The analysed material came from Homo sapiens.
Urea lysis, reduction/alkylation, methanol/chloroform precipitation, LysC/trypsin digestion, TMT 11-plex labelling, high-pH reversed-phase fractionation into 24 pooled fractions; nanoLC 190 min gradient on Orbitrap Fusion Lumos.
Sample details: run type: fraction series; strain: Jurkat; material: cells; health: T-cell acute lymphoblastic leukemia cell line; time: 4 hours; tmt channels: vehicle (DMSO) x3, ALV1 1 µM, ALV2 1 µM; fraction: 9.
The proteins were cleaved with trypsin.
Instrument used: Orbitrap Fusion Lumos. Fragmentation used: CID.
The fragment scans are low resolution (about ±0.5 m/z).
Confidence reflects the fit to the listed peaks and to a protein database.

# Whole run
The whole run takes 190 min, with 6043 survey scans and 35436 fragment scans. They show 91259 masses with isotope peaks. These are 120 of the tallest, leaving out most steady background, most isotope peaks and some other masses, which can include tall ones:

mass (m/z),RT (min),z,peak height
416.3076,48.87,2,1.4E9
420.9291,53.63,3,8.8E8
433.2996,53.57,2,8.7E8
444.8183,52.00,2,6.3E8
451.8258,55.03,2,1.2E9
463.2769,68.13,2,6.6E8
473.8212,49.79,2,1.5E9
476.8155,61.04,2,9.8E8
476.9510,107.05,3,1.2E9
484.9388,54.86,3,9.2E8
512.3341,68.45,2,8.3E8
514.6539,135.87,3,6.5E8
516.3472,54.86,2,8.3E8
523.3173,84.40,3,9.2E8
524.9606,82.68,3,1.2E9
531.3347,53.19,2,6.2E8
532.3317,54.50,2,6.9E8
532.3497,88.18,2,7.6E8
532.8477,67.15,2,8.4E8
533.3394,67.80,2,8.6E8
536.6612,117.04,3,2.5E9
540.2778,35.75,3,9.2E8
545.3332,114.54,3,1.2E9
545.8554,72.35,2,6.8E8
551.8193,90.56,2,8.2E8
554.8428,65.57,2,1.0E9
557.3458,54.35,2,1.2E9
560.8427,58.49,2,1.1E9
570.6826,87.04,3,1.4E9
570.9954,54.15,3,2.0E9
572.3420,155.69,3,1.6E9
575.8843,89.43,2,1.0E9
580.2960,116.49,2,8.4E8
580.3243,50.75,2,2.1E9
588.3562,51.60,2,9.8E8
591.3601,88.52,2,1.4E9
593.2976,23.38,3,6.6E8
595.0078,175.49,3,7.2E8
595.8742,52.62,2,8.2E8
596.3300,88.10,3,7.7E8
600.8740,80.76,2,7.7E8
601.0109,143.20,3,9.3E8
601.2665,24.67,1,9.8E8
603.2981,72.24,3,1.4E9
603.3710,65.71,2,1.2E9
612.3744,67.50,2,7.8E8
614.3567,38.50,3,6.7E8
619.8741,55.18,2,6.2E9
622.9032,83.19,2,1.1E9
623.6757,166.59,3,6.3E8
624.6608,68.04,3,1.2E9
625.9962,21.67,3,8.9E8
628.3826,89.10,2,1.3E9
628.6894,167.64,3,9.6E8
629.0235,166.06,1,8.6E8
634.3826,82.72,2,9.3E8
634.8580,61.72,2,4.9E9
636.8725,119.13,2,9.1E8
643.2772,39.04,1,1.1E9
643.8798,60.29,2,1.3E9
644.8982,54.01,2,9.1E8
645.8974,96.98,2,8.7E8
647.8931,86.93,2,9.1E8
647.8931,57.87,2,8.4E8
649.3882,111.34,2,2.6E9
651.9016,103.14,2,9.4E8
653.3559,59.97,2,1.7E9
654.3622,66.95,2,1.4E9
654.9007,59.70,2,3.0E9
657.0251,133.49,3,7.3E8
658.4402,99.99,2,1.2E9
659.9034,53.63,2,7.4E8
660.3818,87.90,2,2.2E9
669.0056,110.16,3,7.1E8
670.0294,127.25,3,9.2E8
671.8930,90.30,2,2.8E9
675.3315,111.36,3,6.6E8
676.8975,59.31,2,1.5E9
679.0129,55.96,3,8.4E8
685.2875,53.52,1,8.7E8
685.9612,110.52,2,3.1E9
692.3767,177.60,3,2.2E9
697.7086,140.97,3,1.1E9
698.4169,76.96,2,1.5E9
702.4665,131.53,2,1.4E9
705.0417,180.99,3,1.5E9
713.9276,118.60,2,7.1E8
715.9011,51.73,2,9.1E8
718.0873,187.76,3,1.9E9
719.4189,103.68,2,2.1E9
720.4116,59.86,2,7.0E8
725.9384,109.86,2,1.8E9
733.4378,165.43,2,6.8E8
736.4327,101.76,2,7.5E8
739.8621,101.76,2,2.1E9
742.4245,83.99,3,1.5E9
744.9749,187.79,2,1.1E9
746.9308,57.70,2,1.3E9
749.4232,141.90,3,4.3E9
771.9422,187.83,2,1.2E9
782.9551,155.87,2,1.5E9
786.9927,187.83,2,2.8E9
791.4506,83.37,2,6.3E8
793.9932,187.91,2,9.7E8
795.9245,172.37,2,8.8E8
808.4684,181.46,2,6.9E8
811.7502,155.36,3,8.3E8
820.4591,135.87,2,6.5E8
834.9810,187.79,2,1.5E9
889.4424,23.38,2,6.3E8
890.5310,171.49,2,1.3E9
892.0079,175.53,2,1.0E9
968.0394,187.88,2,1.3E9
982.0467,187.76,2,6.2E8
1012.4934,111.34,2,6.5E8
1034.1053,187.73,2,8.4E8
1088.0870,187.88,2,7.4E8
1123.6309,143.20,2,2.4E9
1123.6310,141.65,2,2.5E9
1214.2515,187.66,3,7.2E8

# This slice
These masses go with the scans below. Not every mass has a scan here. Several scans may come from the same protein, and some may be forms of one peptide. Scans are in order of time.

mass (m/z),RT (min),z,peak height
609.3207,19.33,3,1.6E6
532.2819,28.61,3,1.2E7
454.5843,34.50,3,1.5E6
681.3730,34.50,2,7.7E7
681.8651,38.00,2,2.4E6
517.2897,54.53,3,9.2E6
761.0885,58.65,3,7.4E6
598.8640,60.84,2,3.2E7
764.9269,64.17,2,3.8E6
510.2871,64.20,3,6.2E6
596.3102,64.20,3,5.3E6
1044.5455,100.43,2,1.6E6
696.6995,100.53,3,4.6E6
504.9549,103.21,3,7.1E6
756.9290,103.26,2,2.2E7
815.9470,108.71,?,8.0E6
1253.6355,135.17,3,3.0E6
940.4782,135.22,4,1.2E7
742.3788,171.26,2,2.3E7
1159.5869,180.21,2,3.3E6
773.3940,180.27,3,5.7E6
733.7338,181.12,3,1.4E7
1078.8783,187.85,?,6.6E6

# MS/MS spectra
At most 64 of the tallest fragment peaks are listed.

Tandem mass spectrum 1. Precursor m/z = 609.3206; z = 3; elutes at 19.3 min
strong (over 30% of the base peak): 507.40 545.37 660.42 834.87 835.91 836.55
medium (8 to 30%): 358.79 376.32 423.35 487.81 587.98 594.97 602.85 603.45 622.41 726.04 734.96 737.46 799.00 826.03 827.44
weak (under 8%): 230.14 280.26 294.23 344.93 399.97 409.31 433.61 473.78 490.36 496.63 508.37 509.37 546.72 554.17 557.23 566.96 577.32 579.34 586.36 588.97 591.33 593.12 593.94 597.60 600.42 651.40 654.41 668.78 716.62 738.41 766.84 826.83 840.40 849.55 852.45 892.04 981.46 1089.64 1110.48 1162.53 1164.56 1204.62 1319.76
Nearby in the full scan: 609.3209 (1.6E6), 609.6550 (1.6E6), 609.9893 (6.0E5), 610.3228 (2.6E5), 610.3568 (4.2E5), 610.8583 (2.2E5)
Likeliest peptide: [TMT6plex]-K[TMT6plex]EEEDDDMK[TMT6plex]
Probability: 99%
From: Charged multivesicular body protein 4b (CHMP4B, Q9H444)
Peak identities: b1(2+) at 294.23, b2(2+) at 358.79, y1 at 376.32, b3(2+) at 423.35, b4(2+) at 487.81, y2-NH3 at 490.36, y2 at 507.40, y2 isotope at 508.37, b5(2+) at 545.37, b6(2+) at 602.85, y3 at 622.41, b7-H2O(2+) at 651.40, b7(2+) at 660.42, b2 at 716.62, b8(2+) at 726.04, y4 at 737.46, y4 isotope at 738.41, y5 at 852.45, y6 at 981.46, b5 at 1089.64, y7 at 1110.48, b6 at 1204.62, b7 at 1319.76

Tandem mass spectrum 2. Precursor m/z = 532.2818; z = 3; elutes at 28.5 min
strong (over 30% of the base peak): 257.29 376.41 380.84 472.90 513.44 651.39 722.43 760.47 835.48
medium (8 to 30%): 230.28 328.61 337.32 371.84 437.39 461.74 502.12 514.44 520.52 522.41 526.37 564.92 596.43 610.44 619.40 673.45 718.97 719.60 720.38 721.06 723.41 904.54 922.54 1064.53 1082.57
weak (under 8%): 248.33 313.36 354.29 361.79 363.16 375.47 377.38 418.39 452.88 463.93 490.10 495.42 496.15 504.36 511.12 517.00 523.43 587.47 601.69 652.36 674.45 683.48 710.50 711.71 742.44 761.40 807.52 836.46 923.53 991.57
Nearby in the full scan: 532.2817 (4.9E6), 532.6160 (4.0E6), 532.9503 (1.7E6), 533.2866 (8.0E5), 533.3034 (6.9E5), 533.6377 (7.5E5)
Likeliest peptide: [TMT6plex]-YEEAISC[Carbamidomethyl]HK[TMT6plex]
Probability: 99%
From: Nuclear receptor-binding factor 2 (NRBF2, Q96F24)
Peak identities: y2(2+) at 257.29, y3(2+) at 337.32, b4(2+) at 361.79, y4-H2O(2+) at 371.84, y1 at 376.41, y1 isotope at 377.38, y4(2+) at 380.84, b5(2+) at 418.39, y5(2+) at 437.39, b6-H2O(2+) at 452.88, b6(2+) at 461.74, y6-H2O(2+) at 463.93, y6(2+) at 472.90, y2-H2O at 495.42, b2-H2O at 504.36, y2 at 513.44, y2 isotope at 514.44, b2 at 522.41, b2 isotope at 523.43, precursor-H2O(3+) at 526.37, b8(2+) at 610.44, b3 at 651.39, b3 isotope at 652.36, y3 at 673.45, y3 isotope at 674.45, b4 at 722.43, b4 isotope at 723.41, y4-H2O at 742.44, y4 at 760.47, y4 isotope at 761.40, b5 at 835.48, b5 isotope at 836.46, b6-H2O at 904.54, b6 at 922.54, b6 isotope at 923.53, b7-H2O at 1064.53, b7 at 1082.57

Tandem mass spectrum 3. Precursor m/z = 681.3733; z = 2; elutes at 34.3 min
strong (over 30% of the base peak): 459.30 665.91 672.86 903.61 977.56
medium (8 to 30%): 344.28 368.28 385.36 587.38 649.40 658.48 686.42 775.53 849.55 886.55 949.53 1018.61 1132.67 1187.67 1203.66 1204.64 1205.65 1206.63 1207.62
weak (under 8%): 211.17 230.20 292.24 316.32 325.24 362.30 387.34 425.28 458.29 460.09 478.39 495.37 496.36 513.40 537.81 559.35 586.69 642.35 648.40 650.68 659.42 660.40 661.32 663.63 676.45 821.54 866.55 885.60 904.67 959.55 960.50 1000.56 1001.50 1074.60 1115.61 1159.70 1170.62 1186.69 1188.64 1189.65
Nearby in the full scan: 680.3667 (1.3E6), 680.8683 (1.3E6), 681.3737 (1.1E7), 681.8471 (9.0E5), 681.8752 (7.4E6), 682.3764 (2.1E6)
Likeliest peptide: [TMT6plex]-NDQVYQPLR
Probability: 99%
From: T-cell surface glycoprotein CD3 delta chain (CD3D, P04234)
Peak identities: a1 at 316.32, b1 at 344.28, y3-NH3 at 368.28, y3 at 385.36, b2 at 459.30, y4-H2O at 495.37, y4-NH3 at 496.36, y4 at 513.40, a3 at 559.35, b3 at 587.38, a4 or y5-H2O at 658.48, precursor-H2O(2+) at 672.86, y5 at 676.45, b4 at 686.42, y6 at 775.53, a5 at 821.54, b5 at 849.55, y7-H2O at 885.60, y7-NH3 at 886.55, y7 at 903.61, y7 isotope at 904.67, a6 at 949.53, b6-H2O at 959.55, b6-NH3 at 960.50, b6 at 977.56, y8-H2O at 1000.56, y8 at 1018.61, b7 at 1074.60, a8 at 1159.70, b8 at 1187.67, b8 isotope at 1188.64

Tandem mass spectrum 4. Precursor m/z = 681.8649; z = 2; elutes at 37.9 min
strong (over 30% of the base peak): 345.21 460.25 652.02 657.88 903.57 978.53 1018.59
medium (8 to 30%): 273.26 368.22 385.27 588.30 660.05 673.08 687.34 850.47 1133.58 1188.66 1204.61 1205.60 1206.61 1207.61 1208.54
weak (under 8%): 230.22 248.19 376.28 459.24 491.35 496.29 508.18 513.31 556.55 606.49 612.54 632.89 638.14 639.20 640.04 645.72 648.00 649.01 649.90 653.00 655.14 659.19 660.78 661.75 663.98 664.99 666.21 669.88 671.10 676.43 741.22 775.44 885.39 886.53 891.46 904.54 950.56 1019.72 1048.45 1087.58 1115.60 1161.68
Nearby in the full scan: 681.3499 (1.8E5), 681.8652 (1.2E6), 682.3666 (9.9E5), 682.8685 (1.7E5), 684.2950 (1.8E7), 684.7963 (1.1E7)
Relative to scan 3, the neutral mass is about 0.98 Da heavier. The peaks in common include that scan's y3, y4, y5, y6, y7 and y8.
Likeliest peptide: [TMT6plex]-N[Deamidated]DQVYQPLR
Probability: 99%
From: T-cell surface glycoprotein CD3 delta chain (CD3D, P04234)
Peak identities: b1 at 345.21, y3-NH3 at 368.22, y3 at 385.27, b2 at 460.25, y4-NH3 at 496.29, y4 at 513.31, b3 at 588.30, precursor-H2O(2+) at 673.08, y5 at 676.43, b4 at 687.34, y6 at 775.44, b5 at 850.47, y7-NH3 at 886.53, y7 at 903.57, y7 isotope at 904.54, b6 at 978.53, y8 at 1018.59, y8 isotope at 1019.72, b8 at 1188.66

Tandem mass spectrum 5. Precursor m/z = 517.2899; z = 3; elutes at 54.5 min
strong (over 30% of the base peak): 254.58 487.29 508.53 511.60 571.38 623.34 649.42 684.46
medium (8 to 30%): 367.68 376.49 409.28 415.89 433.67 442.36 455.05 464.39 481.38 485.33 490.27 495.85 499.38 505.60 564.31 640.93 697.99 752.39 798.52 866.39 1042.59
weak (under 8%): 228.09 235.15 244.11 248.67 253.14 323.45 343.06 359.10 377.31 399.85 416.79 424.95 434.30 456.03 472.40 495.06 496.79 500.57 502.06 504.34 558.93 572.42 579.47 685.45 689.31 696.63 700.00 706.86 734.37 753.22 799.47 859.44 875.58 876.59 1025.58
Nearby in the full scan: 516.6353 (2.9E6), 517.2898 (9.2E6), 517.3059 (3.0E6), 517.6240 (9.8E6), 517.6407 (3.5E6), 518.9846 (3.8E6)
Likeliest peptide: [TMT6plex]-LVELNEDVRPH
Probability: 99%
From: CTD small phosphatase-like protein 2 (CTDSPL2, Q05D32)
Peak identities: y2-H2O at 235.15, y2 at 253.14, y4(2+) at 254.58, y6-H2O(2+) at 367.68, b5(2+) at 399.85, y3 at 409.28, y7(2+) at 433.67, b2 at 442.36, b6(2+) at 464.39, y8-H2O(2+) at 481.38, y8(2+) or y4-H2O at 490.27, precursor-H2O(3+) at 511.60, b3 or b8(2+) at 571.38, y5 at 623.34, b9(2+) at 649.42, b4 at 684.46, b4 isotope at 685.45, b10(2+) at 697.99, y6-H2O at 734.37, y6 at 752.39, y6 isotope at 753.22, b5 at 798.52, b5 isotope at 799.47, y7 at 866.39, b7-NH3 at 1025.58, b7 at 1042.59

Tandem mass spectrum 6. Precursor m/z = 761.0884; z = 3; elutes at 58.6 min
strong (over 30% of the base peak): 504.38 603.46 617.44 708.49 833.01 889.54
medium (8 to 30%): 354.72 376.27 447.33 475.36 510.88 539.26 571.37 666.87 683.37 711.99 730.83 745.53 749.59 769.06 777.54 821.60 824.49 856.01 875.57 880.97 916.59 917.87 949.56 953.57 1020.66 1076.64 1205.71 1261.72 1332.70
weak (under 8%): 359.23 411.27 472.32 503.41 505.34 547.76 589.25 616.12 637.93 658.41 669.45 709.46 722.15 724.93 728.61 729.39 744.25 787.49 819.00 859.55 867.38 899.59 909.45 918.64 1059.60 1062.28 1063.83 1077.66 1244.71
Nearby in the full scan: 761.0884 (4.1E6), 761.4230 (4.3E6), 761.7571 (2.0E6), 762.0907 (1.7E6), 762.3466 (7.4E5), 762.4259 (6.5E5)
Likeliest peptide: [TMT6plex]-EIVHIQAGQC[Carbamidomethyl]GNQIGAK[TMT6plex]
Probability: 50%
Also possible: [TMT6plex]-EIVHLQAGQC[Carbamidomethyl]GNQIGAK[TMT6plex] (confidence 50%)
The sequence fits with Ile and with Leu.
From: Tubulin beta chain (TUBB, P07437) (or a close relative)
Peak identities for the leading candidate: b4(2+) at 354.72, b1 at 359.23, y1 at 376.27, b5(2+) at 411.27, y2 at 447.33, b2 at 472.32, b6(2+) at 475.36, y3 at 504.38, y3 isotope at 505.34, b7(2+) at 510.88, b8(2+) or y8(2+) at 539.26, b3 at 571.37, y4 at 617.44, y11(2+) at 666.87, b10(2+) at 683.37, b4 at 708.49, b4 isotope at 709.46, b11(2+) at 711.99, y12(2+) at 730.83, y5 at 745.53, b12(2+) at 769.06, y13(2+) at 787.49, b5 at 821.60, b13(2+) at 833.01, y14(2+) at 856.01, y6 at 859.55, b14(2+) at 889.54, y7-NH3 at 899.59, y7 at 916.59, b15(2+) at 917.87, b6 at 949.56, b16(2+) at 953.57, b7 at 1020.66, y8 at 1076.64, b9 at 1205.71, y10-NH3 at 1244.71, y10 at 1261.72, y11 at 1332.70

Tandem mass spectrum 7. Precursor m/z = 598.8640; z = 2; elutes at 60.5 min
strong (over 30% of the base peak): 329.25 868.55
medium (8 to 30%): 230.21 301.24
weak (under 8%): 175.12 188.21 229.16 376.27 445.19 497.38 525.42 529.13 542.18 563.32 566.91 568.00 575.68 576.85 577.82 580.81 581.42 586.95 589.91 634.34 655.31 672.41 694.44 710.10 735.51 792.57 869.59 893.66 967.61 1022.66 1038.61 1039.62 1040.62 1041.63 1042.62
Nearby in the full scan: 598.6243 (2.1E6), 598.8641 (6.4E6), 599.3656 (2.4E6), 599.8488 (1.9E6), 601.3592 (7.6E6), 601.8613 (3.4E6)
Likeliest peptide: [TMT6plex]-VPVPIGTER
Probability: 99%
From: Ankyrin repeat domain-containing protein 17 (ANKRD17, O75179)
Peak identities: y1 at 175.12, a1 at 301.24, b1 at 329.25, b3 at 525.42, precursor-H2O(2+) at 589.91, y6 at 672.41, b5 at 735.51, b6 at 792.57, y8 at 868.55, y8 isotope at 869.59, b7 at 893.66, b8 at 1022.66

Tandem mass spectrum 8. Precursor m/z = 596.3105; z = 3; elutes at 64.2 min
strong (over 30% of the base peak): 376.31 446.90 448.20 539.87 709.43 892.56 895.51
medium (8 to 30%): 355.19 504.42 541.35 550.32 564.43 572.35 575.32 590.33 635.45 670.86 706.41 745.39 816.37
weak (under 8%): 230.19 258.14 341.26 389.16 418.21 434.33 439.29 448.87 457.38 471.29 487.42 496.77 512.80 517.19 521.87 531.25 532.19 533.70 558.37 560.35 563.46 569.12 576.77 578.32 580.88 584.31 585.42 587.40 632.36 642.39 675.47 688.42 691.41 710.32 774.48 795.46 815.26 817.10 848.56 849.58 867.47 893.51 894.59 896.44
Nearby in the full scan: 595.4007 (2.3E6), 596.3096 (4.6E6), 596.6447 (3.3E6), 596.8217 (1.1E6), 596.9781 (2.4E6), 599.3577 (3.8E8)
Likeliest peptide: [TMT6plex]-GVADHWPC[Carbamidomethyl]MQK[TMT6plex]
Probability: 99%
From: Bifunctional peptidase and arginyl-hydroxylase JMJD5 (KDM8, Q8N371)
Peak identities: b5(2+) at 355.19, y1 at 376.31, y5(2+) at 446.90, b6(2+) at 448.20, b3 at 457.38, b7(2+) at 496.77, y2 at 504.42, y6(2+) at 539.87, b4 at 572.35, precursor-H2O(3+) at 590.33, y3 at 635.45, b9(2+) at 642.39, b5-H2O at 691.41, b10(2+) at 706.41, b5 at 709.43, b5 isotope at 710.32, y4 at 795.46, y5 at 892.56, y5 isotope at 893.51, b6 at 895.51, b6 isotope at 896.44

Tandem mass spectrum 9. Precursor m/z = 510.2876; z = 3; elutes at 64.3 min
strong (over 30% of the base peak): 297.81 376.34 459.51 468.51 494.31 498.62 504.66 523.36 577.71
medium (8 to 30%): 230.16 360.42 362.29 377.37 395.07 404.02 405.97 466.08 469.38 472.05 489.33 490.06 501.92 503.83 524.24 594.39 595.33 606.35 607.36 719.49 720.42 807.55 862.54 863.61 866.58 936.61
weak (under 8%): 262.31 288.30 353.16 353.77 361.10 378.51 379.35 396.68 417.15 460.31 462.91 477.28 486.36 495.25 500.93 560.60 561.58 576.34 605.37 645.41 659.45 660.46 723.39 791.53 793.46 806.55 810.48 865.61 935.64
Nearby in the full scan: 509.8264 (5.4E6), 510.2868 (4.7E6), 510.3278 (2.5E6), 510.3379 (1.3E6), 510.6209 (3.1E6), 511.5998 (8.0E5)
Likeliest peptide: [TMT6plex]-AAAYLSEAM[Oxidation]K[TMT6plex]
Probability: 99%
From: Nuclear receptor-binding factor 2 (NRBF2, Q96F24)
Peak identities: y2(2+) at 262.31, y3(2+) at 297.81, b5(2+) at 360.42, y4(2+) at 362.29, y1 at 376.34, y1 isotope at 377.37, b6-H2O(2+) at 395.07, b6(2+) at 404.02, y5(2+) at 405.97, b7-H2O(2+) at 459.51, b7(2+) at 468.51, b8(2+) at 503.83, precursor-H2O(3+) at 504.66, y2 at 523.36, y3-H2O at 576.34, b9(2+) at 577.71, y3 at 594.39, b4 at 606.35, b5 at 719.49, y4 at 723.39, b6 at 806.55, y5 at 810.48, b7 at 935.64

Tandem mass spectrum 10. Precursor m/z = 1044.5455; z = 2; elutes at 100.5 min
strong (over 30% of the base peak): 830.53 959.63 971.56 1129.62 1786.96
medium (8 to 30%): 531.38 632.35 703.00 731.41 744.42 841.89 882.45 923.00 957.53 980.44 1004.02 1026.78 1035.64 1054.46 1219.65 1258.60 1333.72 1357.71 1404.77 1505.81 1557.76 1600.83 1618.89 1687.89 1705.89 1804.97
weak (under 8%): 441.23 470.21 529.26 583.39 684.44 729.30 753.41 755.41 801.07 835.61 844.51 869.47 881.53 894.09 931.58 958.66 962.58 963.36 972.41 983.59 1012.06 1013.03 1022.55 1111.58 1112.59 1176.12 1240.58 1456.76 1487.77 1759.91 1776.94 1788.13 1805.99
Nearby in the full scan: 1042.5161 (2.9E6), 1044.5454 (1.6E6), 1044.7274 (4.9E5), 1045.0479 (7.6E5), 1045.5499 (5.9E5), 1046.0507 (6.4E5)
Likeliest peptide: [TMT6plex]-VSDTVVEPYNATLSVHQ
Probability: 99%
From: Tubulin beta chain (TUBB, P07437) (or a close relative)
Peak identities: y4 at 470.21, b3 at 531.38, y5 at 583.39, b4 at 632.35, y6 at 684.44, b5 at 731.41, y7 at 755.41, b6 at 830.53, y8 at 869.47, a7 at 931.58, b7 at 959.63, b16(2+) at 971.56, precursor-H2O(2+) at 1035.64, y10-H2O at 1111.58, y10-NH3 at 1112.59, y10 at 1129.62, b9 at 1219.65, y11-H2O at 1240.58, y11 at 1258.60, b10 at 1333.72, y12 at 1357.71, b11 at 1404.77, y13 at 1456.76, b12-H2O at 1487.77, b12 at 1505.81, y14 at 1557.76, b13-H2O at 1600.83, b13 at 1618.89, b14-H2O at 1687.89, b14 at 1705.89, y16 at 1759.91, a15 at 1776.94, b15-H2O at 1786.96, b15-H2O isotope at 1788.13, b15 at 1804.97, b15 isotope at 1805.99

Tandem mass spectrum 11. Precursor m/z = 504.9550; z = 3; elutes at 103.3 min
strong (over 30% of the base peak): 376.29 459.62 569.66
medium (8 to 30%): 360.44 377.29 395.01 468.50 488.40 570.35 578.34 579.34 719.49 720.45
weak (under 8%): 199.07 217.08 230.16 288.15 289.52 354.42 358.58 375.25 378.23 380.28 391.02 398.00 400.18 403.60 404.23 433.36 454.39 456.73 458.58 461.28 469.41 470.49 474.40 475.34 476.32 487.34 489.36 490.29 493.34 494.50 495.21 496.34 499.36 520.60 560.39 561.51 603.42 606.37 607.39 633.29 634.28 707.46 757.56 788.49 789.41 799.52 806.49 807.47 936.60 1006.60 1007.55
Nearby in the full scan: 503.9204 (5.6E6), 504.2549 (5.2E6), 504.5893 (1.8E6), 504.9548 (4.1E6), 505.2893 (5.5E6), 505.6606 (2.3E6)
Compared with scan 9, this peptide measures about 16.00 Da lighter. Shared peaks include scan 9's b4, b5, b5(2+), b6, b7(2+) and y1. Shifted by that mass, divided by the ion's charge: that scan's b9(2+) to 569.66, y3 to 578.34, y5(2+) to 398.00.
Likeliest peptide: [TMT6plex]-AAAYLSEAMK[TMT6plex]
Probability: 99%
From: Nuclear receptor-binding factor 2 (NRBF2, Q96F24)
Peak identities: b5(2+) at 360.44, y1 at 376.29, y1 isotope at 377.29, b6-H2O(2+) at 395.01, y5(2+) at 398.00, b7-H2O(2+) at 459.62, b7(2+) at 468.50, b9(2+) at 569.66, y3 at 578.34, b4 at 606.37, b5 at 719.49, b6 at 806.49

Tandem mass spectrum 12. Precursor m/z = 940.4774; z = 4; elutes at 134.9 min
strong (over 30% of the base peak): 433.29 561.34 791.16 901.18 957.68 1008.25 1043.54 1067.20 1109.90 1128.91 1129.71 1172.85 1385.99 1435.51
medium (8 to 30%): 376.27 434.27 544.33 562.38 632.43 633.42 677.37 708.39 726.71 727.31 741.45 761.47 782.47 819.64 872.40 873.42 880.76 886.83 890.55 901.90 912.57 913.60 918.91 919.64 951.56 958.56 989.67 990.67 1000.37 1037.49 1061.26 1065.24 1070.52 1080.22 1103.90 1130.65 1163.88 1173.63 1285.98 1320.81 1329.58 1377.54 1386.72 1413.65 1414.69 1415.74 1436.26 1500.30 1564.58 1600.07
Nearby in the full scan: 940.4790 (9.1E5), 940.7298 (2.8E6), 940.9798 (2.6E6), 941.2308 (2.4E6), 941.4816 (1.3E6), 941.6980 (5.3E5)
Likeliest peptide: [TMT6plex]-SSSHLPANSQDVQGYITNQSPESIVEEAQGK[TMT6plex]
Probability: 99%
From: Ankyrin repeat domain-containing protein 17 (ANKRD17, O75179)
Peak identities: y1 at 376.27, y2 at 433.29, y2 isotope at 434.27, y3-NH3 at 544.33, y3 at 561.34, y3 isotope at 562.38, y4 at 632.43, y4 isotope at 633.42, b11(2+) at 677.37, y11(2+) at 708.39, b5 at 741.45, y5 at 761.47, b13(2+) at 791.16, b14(2+) at 819.64, y6 at 890.55, b15(2+) at 901.18, b16(2+) at 957.68, y7 at 989.67, y7 isotope at 990.67, b17(2+) at 1008.25, b18(2+) at 1065.24, b19(2+) at 1128.91, b20(2+) at 1172.85, b22(2+) at 1285.98, b23(2+) at 1329.58, b24(2+) at 1385.99, y11 at 1415.74, b25(2+) at 1435.51, b27(2+) at 1564.58, b28(2+) at 1600.07

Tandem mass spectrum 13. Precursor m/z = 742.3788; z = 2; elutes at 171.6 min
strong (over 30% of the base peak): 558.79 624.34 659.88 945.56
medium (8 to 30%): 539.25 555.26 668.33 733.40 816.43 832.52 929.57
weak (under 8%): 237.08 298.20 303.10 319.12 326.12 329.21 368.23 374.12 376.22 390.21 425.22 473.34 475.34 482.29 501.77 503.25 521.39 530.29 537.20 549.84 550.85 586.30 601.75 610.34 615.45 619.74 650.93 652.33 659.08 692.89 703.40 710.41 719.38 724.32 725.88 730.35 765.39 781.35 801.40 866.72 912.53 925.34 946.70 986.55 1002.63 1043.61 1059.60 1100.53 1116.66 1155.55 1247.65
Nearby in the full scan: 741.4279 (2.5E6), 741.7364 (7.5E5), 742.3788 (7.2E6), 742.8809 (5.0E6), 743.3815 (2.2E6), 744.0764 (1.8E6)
Likeliest peptide: [TMT6plex]-VNEM[Oxidation]IIGGGMAF
Probability: 99%
From: Phosphoglycerate kinase 1 (PGK1, P00558)
Peak identities: y3 at 368.23, y5 at 482.29, y6 at 539.25, b3-NH3 at 555.26, y7 at 652.33, b4 at 719.38, precursor-H2O(2+) at 733.40, b5 at 832.52, b6 at 945.56, b6 isotope at 946.70, b7 at 1002.63, b8 at 1059.60, b9 at 1116.66, y11 at 1155.55, b10 at 1247.65

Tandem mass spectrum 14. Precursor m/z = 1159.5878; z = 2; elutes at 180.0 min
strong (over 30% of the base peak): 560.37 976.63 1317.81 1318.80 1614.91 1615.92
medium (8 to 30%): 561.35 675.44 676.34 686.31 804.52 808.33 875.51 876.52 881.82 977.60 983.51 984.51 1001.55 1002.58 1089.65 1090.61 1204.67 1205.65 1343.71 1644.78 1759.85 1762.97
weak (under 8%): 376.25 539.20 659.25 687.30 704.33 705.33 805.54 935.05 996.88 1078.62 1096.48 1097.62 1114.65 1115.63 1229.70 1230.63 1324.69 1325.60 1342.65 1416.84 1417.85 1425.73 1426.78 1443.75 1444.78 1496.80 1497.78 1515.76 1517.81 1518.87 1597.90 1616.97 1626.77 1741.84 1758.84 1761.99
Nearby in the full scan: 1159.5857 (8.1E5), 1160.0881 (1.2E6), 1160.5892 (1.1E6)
Likeliest peptide: YYTEFPTVLDITAEDPSK[TMT6plex]
Probability: 99%
From: Histone acetyltransferase type B catalytic subunit (HAT1, O14929)
Peak identities: y1 at 376.25, b4-H2O at 539.20, y3 at 560.37, y3 isotope at 561.35, y4 at 675.44, b5-H2O at 686.31, b5 at 704.33, b5 isotope at 705.33, y5 at 804.52, y5 isotope at 805.54, y13(2+) at 808.33, y6 at 875.51, y6 isotope at 876.52, y14(2+) at 881.82, y7 at 976.63, y7 isotope at 977.60, b8-H2O at 983.51, b8 at 1001.55, y8 at 1089.65, b9-H2O at 1096.48, b9 at 1114.65, y9 at 1204.67, b10 at 1229.70, y10 at 1317.81, b11-H2O at 1324.69, b11 at 1342.65, y11 at 1416.84, y11 isotope at 1417.85, b12-H2O at 1425.73, b12 at 1443.75, b13-H2O at 1496.80, b13-NH3 at 1497.78, y12 at 1517.81, y13-NH3 at 1597.90, y13 at 1614.91, b14-NH3 at 1626.77, b15-NH3 at 1741.84, b15 at 1758.84, y14 at 1761.99

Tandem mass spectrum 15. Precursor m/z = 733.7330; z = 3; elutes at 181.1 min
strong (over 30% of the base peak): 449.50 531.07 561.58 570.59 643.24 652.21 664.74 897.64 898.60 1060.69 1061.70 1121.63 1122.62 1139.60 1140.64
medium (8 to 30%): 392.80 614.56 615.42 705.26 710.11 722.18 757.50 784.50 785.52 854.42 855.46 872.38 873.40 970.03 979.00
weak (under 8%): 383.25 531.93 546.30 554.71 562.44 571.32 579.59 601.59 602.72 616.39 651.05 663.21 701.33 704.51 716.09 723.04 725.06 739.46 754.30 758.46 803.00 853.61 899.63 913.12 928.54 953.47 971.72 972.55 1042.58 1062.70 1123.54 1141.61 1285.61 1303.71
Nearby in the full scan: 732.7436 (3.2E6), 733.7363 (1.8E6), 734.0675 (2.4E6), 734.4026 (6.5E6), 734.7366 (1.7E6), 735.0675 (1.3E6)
Likeliest peptide: no confident match

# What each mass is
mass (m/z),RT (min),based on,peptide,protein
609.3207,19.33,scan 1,[TMT6plex]-K[TMT6plex]EEEDDDMK[TMT6plex],CHMP4B
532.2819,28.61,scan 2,[TMT6plex]-YEEAISC[Carbamidomethyl]HK[TMT6plex],NRBF2
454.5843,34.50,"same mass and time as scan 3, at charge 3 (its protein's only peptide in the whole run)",[TMT6plex]-NDQVYQPLR,CD3D (rests on one peptide)
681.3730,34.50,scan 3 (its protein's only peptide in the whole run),[TMT6plex]-NDQVYQPLR,CD3D (rests on one peptide)
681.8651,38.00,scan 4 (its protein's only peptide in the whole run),[TMT6plex]-N[Deamidated]DQVYQPLR,CD3D (rests on one peptide)
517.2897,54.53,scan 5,[TMT6plex]-LVELNEDVRPH,CTDSPL2
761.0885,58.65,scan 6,[TMT6plex]-EIVHIQAGQC[Carbamidomethyl]GNQIGAK[TMT6plex] (I or L uncertain),TUBB (or a close relative)
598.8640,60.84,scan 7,[TMT6plex]-VPVPIGTER,ANKRD17
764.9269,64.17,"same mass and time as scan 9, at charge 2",[TMT6plex]-AAAYLSEAM[Oxidation]K[TMT6plex],NRBF2
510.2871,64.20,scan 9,[TMT6plex]-AAAYLSEAM[Oxidation]K[TMT6plex],NRBF2
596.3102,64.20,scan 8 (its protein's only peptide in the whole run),[TMT6plex]-GVADHWPC[Carbamidomethyl]MQK[TMT6plex],KDM8 (rests on one peptide)
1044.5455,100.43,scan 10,[TMT6plex]-VSDTVVEPYNATLSVHQ,TUBB (or a close relative)
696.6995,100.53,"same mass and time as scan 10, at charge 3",[TMT6plex]-VSDTVVEPYNATLSVHQ,TUBB (or a close relative)
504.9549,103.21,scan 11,[TMT6plex]-AAAYLSEAMK[TMT6plex],NRBF2
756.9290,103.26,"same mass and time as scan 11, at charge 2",[TMT6plex]-AAAYLSEAMK[TMT6plex],NRBF2
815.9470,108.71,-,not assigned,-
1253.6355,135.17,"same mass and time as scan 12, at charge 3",[TMT6plex]-SSSHLPANSQDVQGYITNQSPESIVEEAQGK[TMT6plex],ANKRD17
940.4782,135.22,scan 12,[TMT6plex]-SSSHLPANSQDVQGYITNQSPESIVEEAQGK[TMT6plex],ANKRD17
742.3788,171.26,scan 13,[TMT6plex]-VNEM[Oxidation]IIGGGMAF,PGK1
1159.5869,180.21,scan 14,YYTEFPTVLDITAEDPSK[TMT6plex],HAT1
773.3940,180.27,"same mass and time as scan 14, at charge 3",YYTEFPTVLDITAEDPSK[TMT6plex],HAT1
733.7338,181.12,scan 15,not assigned,-
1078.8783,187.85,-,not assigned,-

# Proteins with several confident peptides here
- Scans 2, 9 and 11: 2 peptides of Nuclear receptor-binding factor 2 (NRBF2, Q96F24). These scans cover residues 27-35 and 37-46 of its 287 residues.
- Scans 6 and 10: 2 peptides of Tubulin beta chain (TUBB, P07437). These scans cover residues 3-19 and 175-191 of its 444 residues. Each could also come from a close relative.
- Scans 7 and 12: 2 peptides of Ankyrin repeat domain-containing protein 17 (ANKRD17, O75179). These scans cover residues 784-814 and 2423-2431 of its 2603 residues.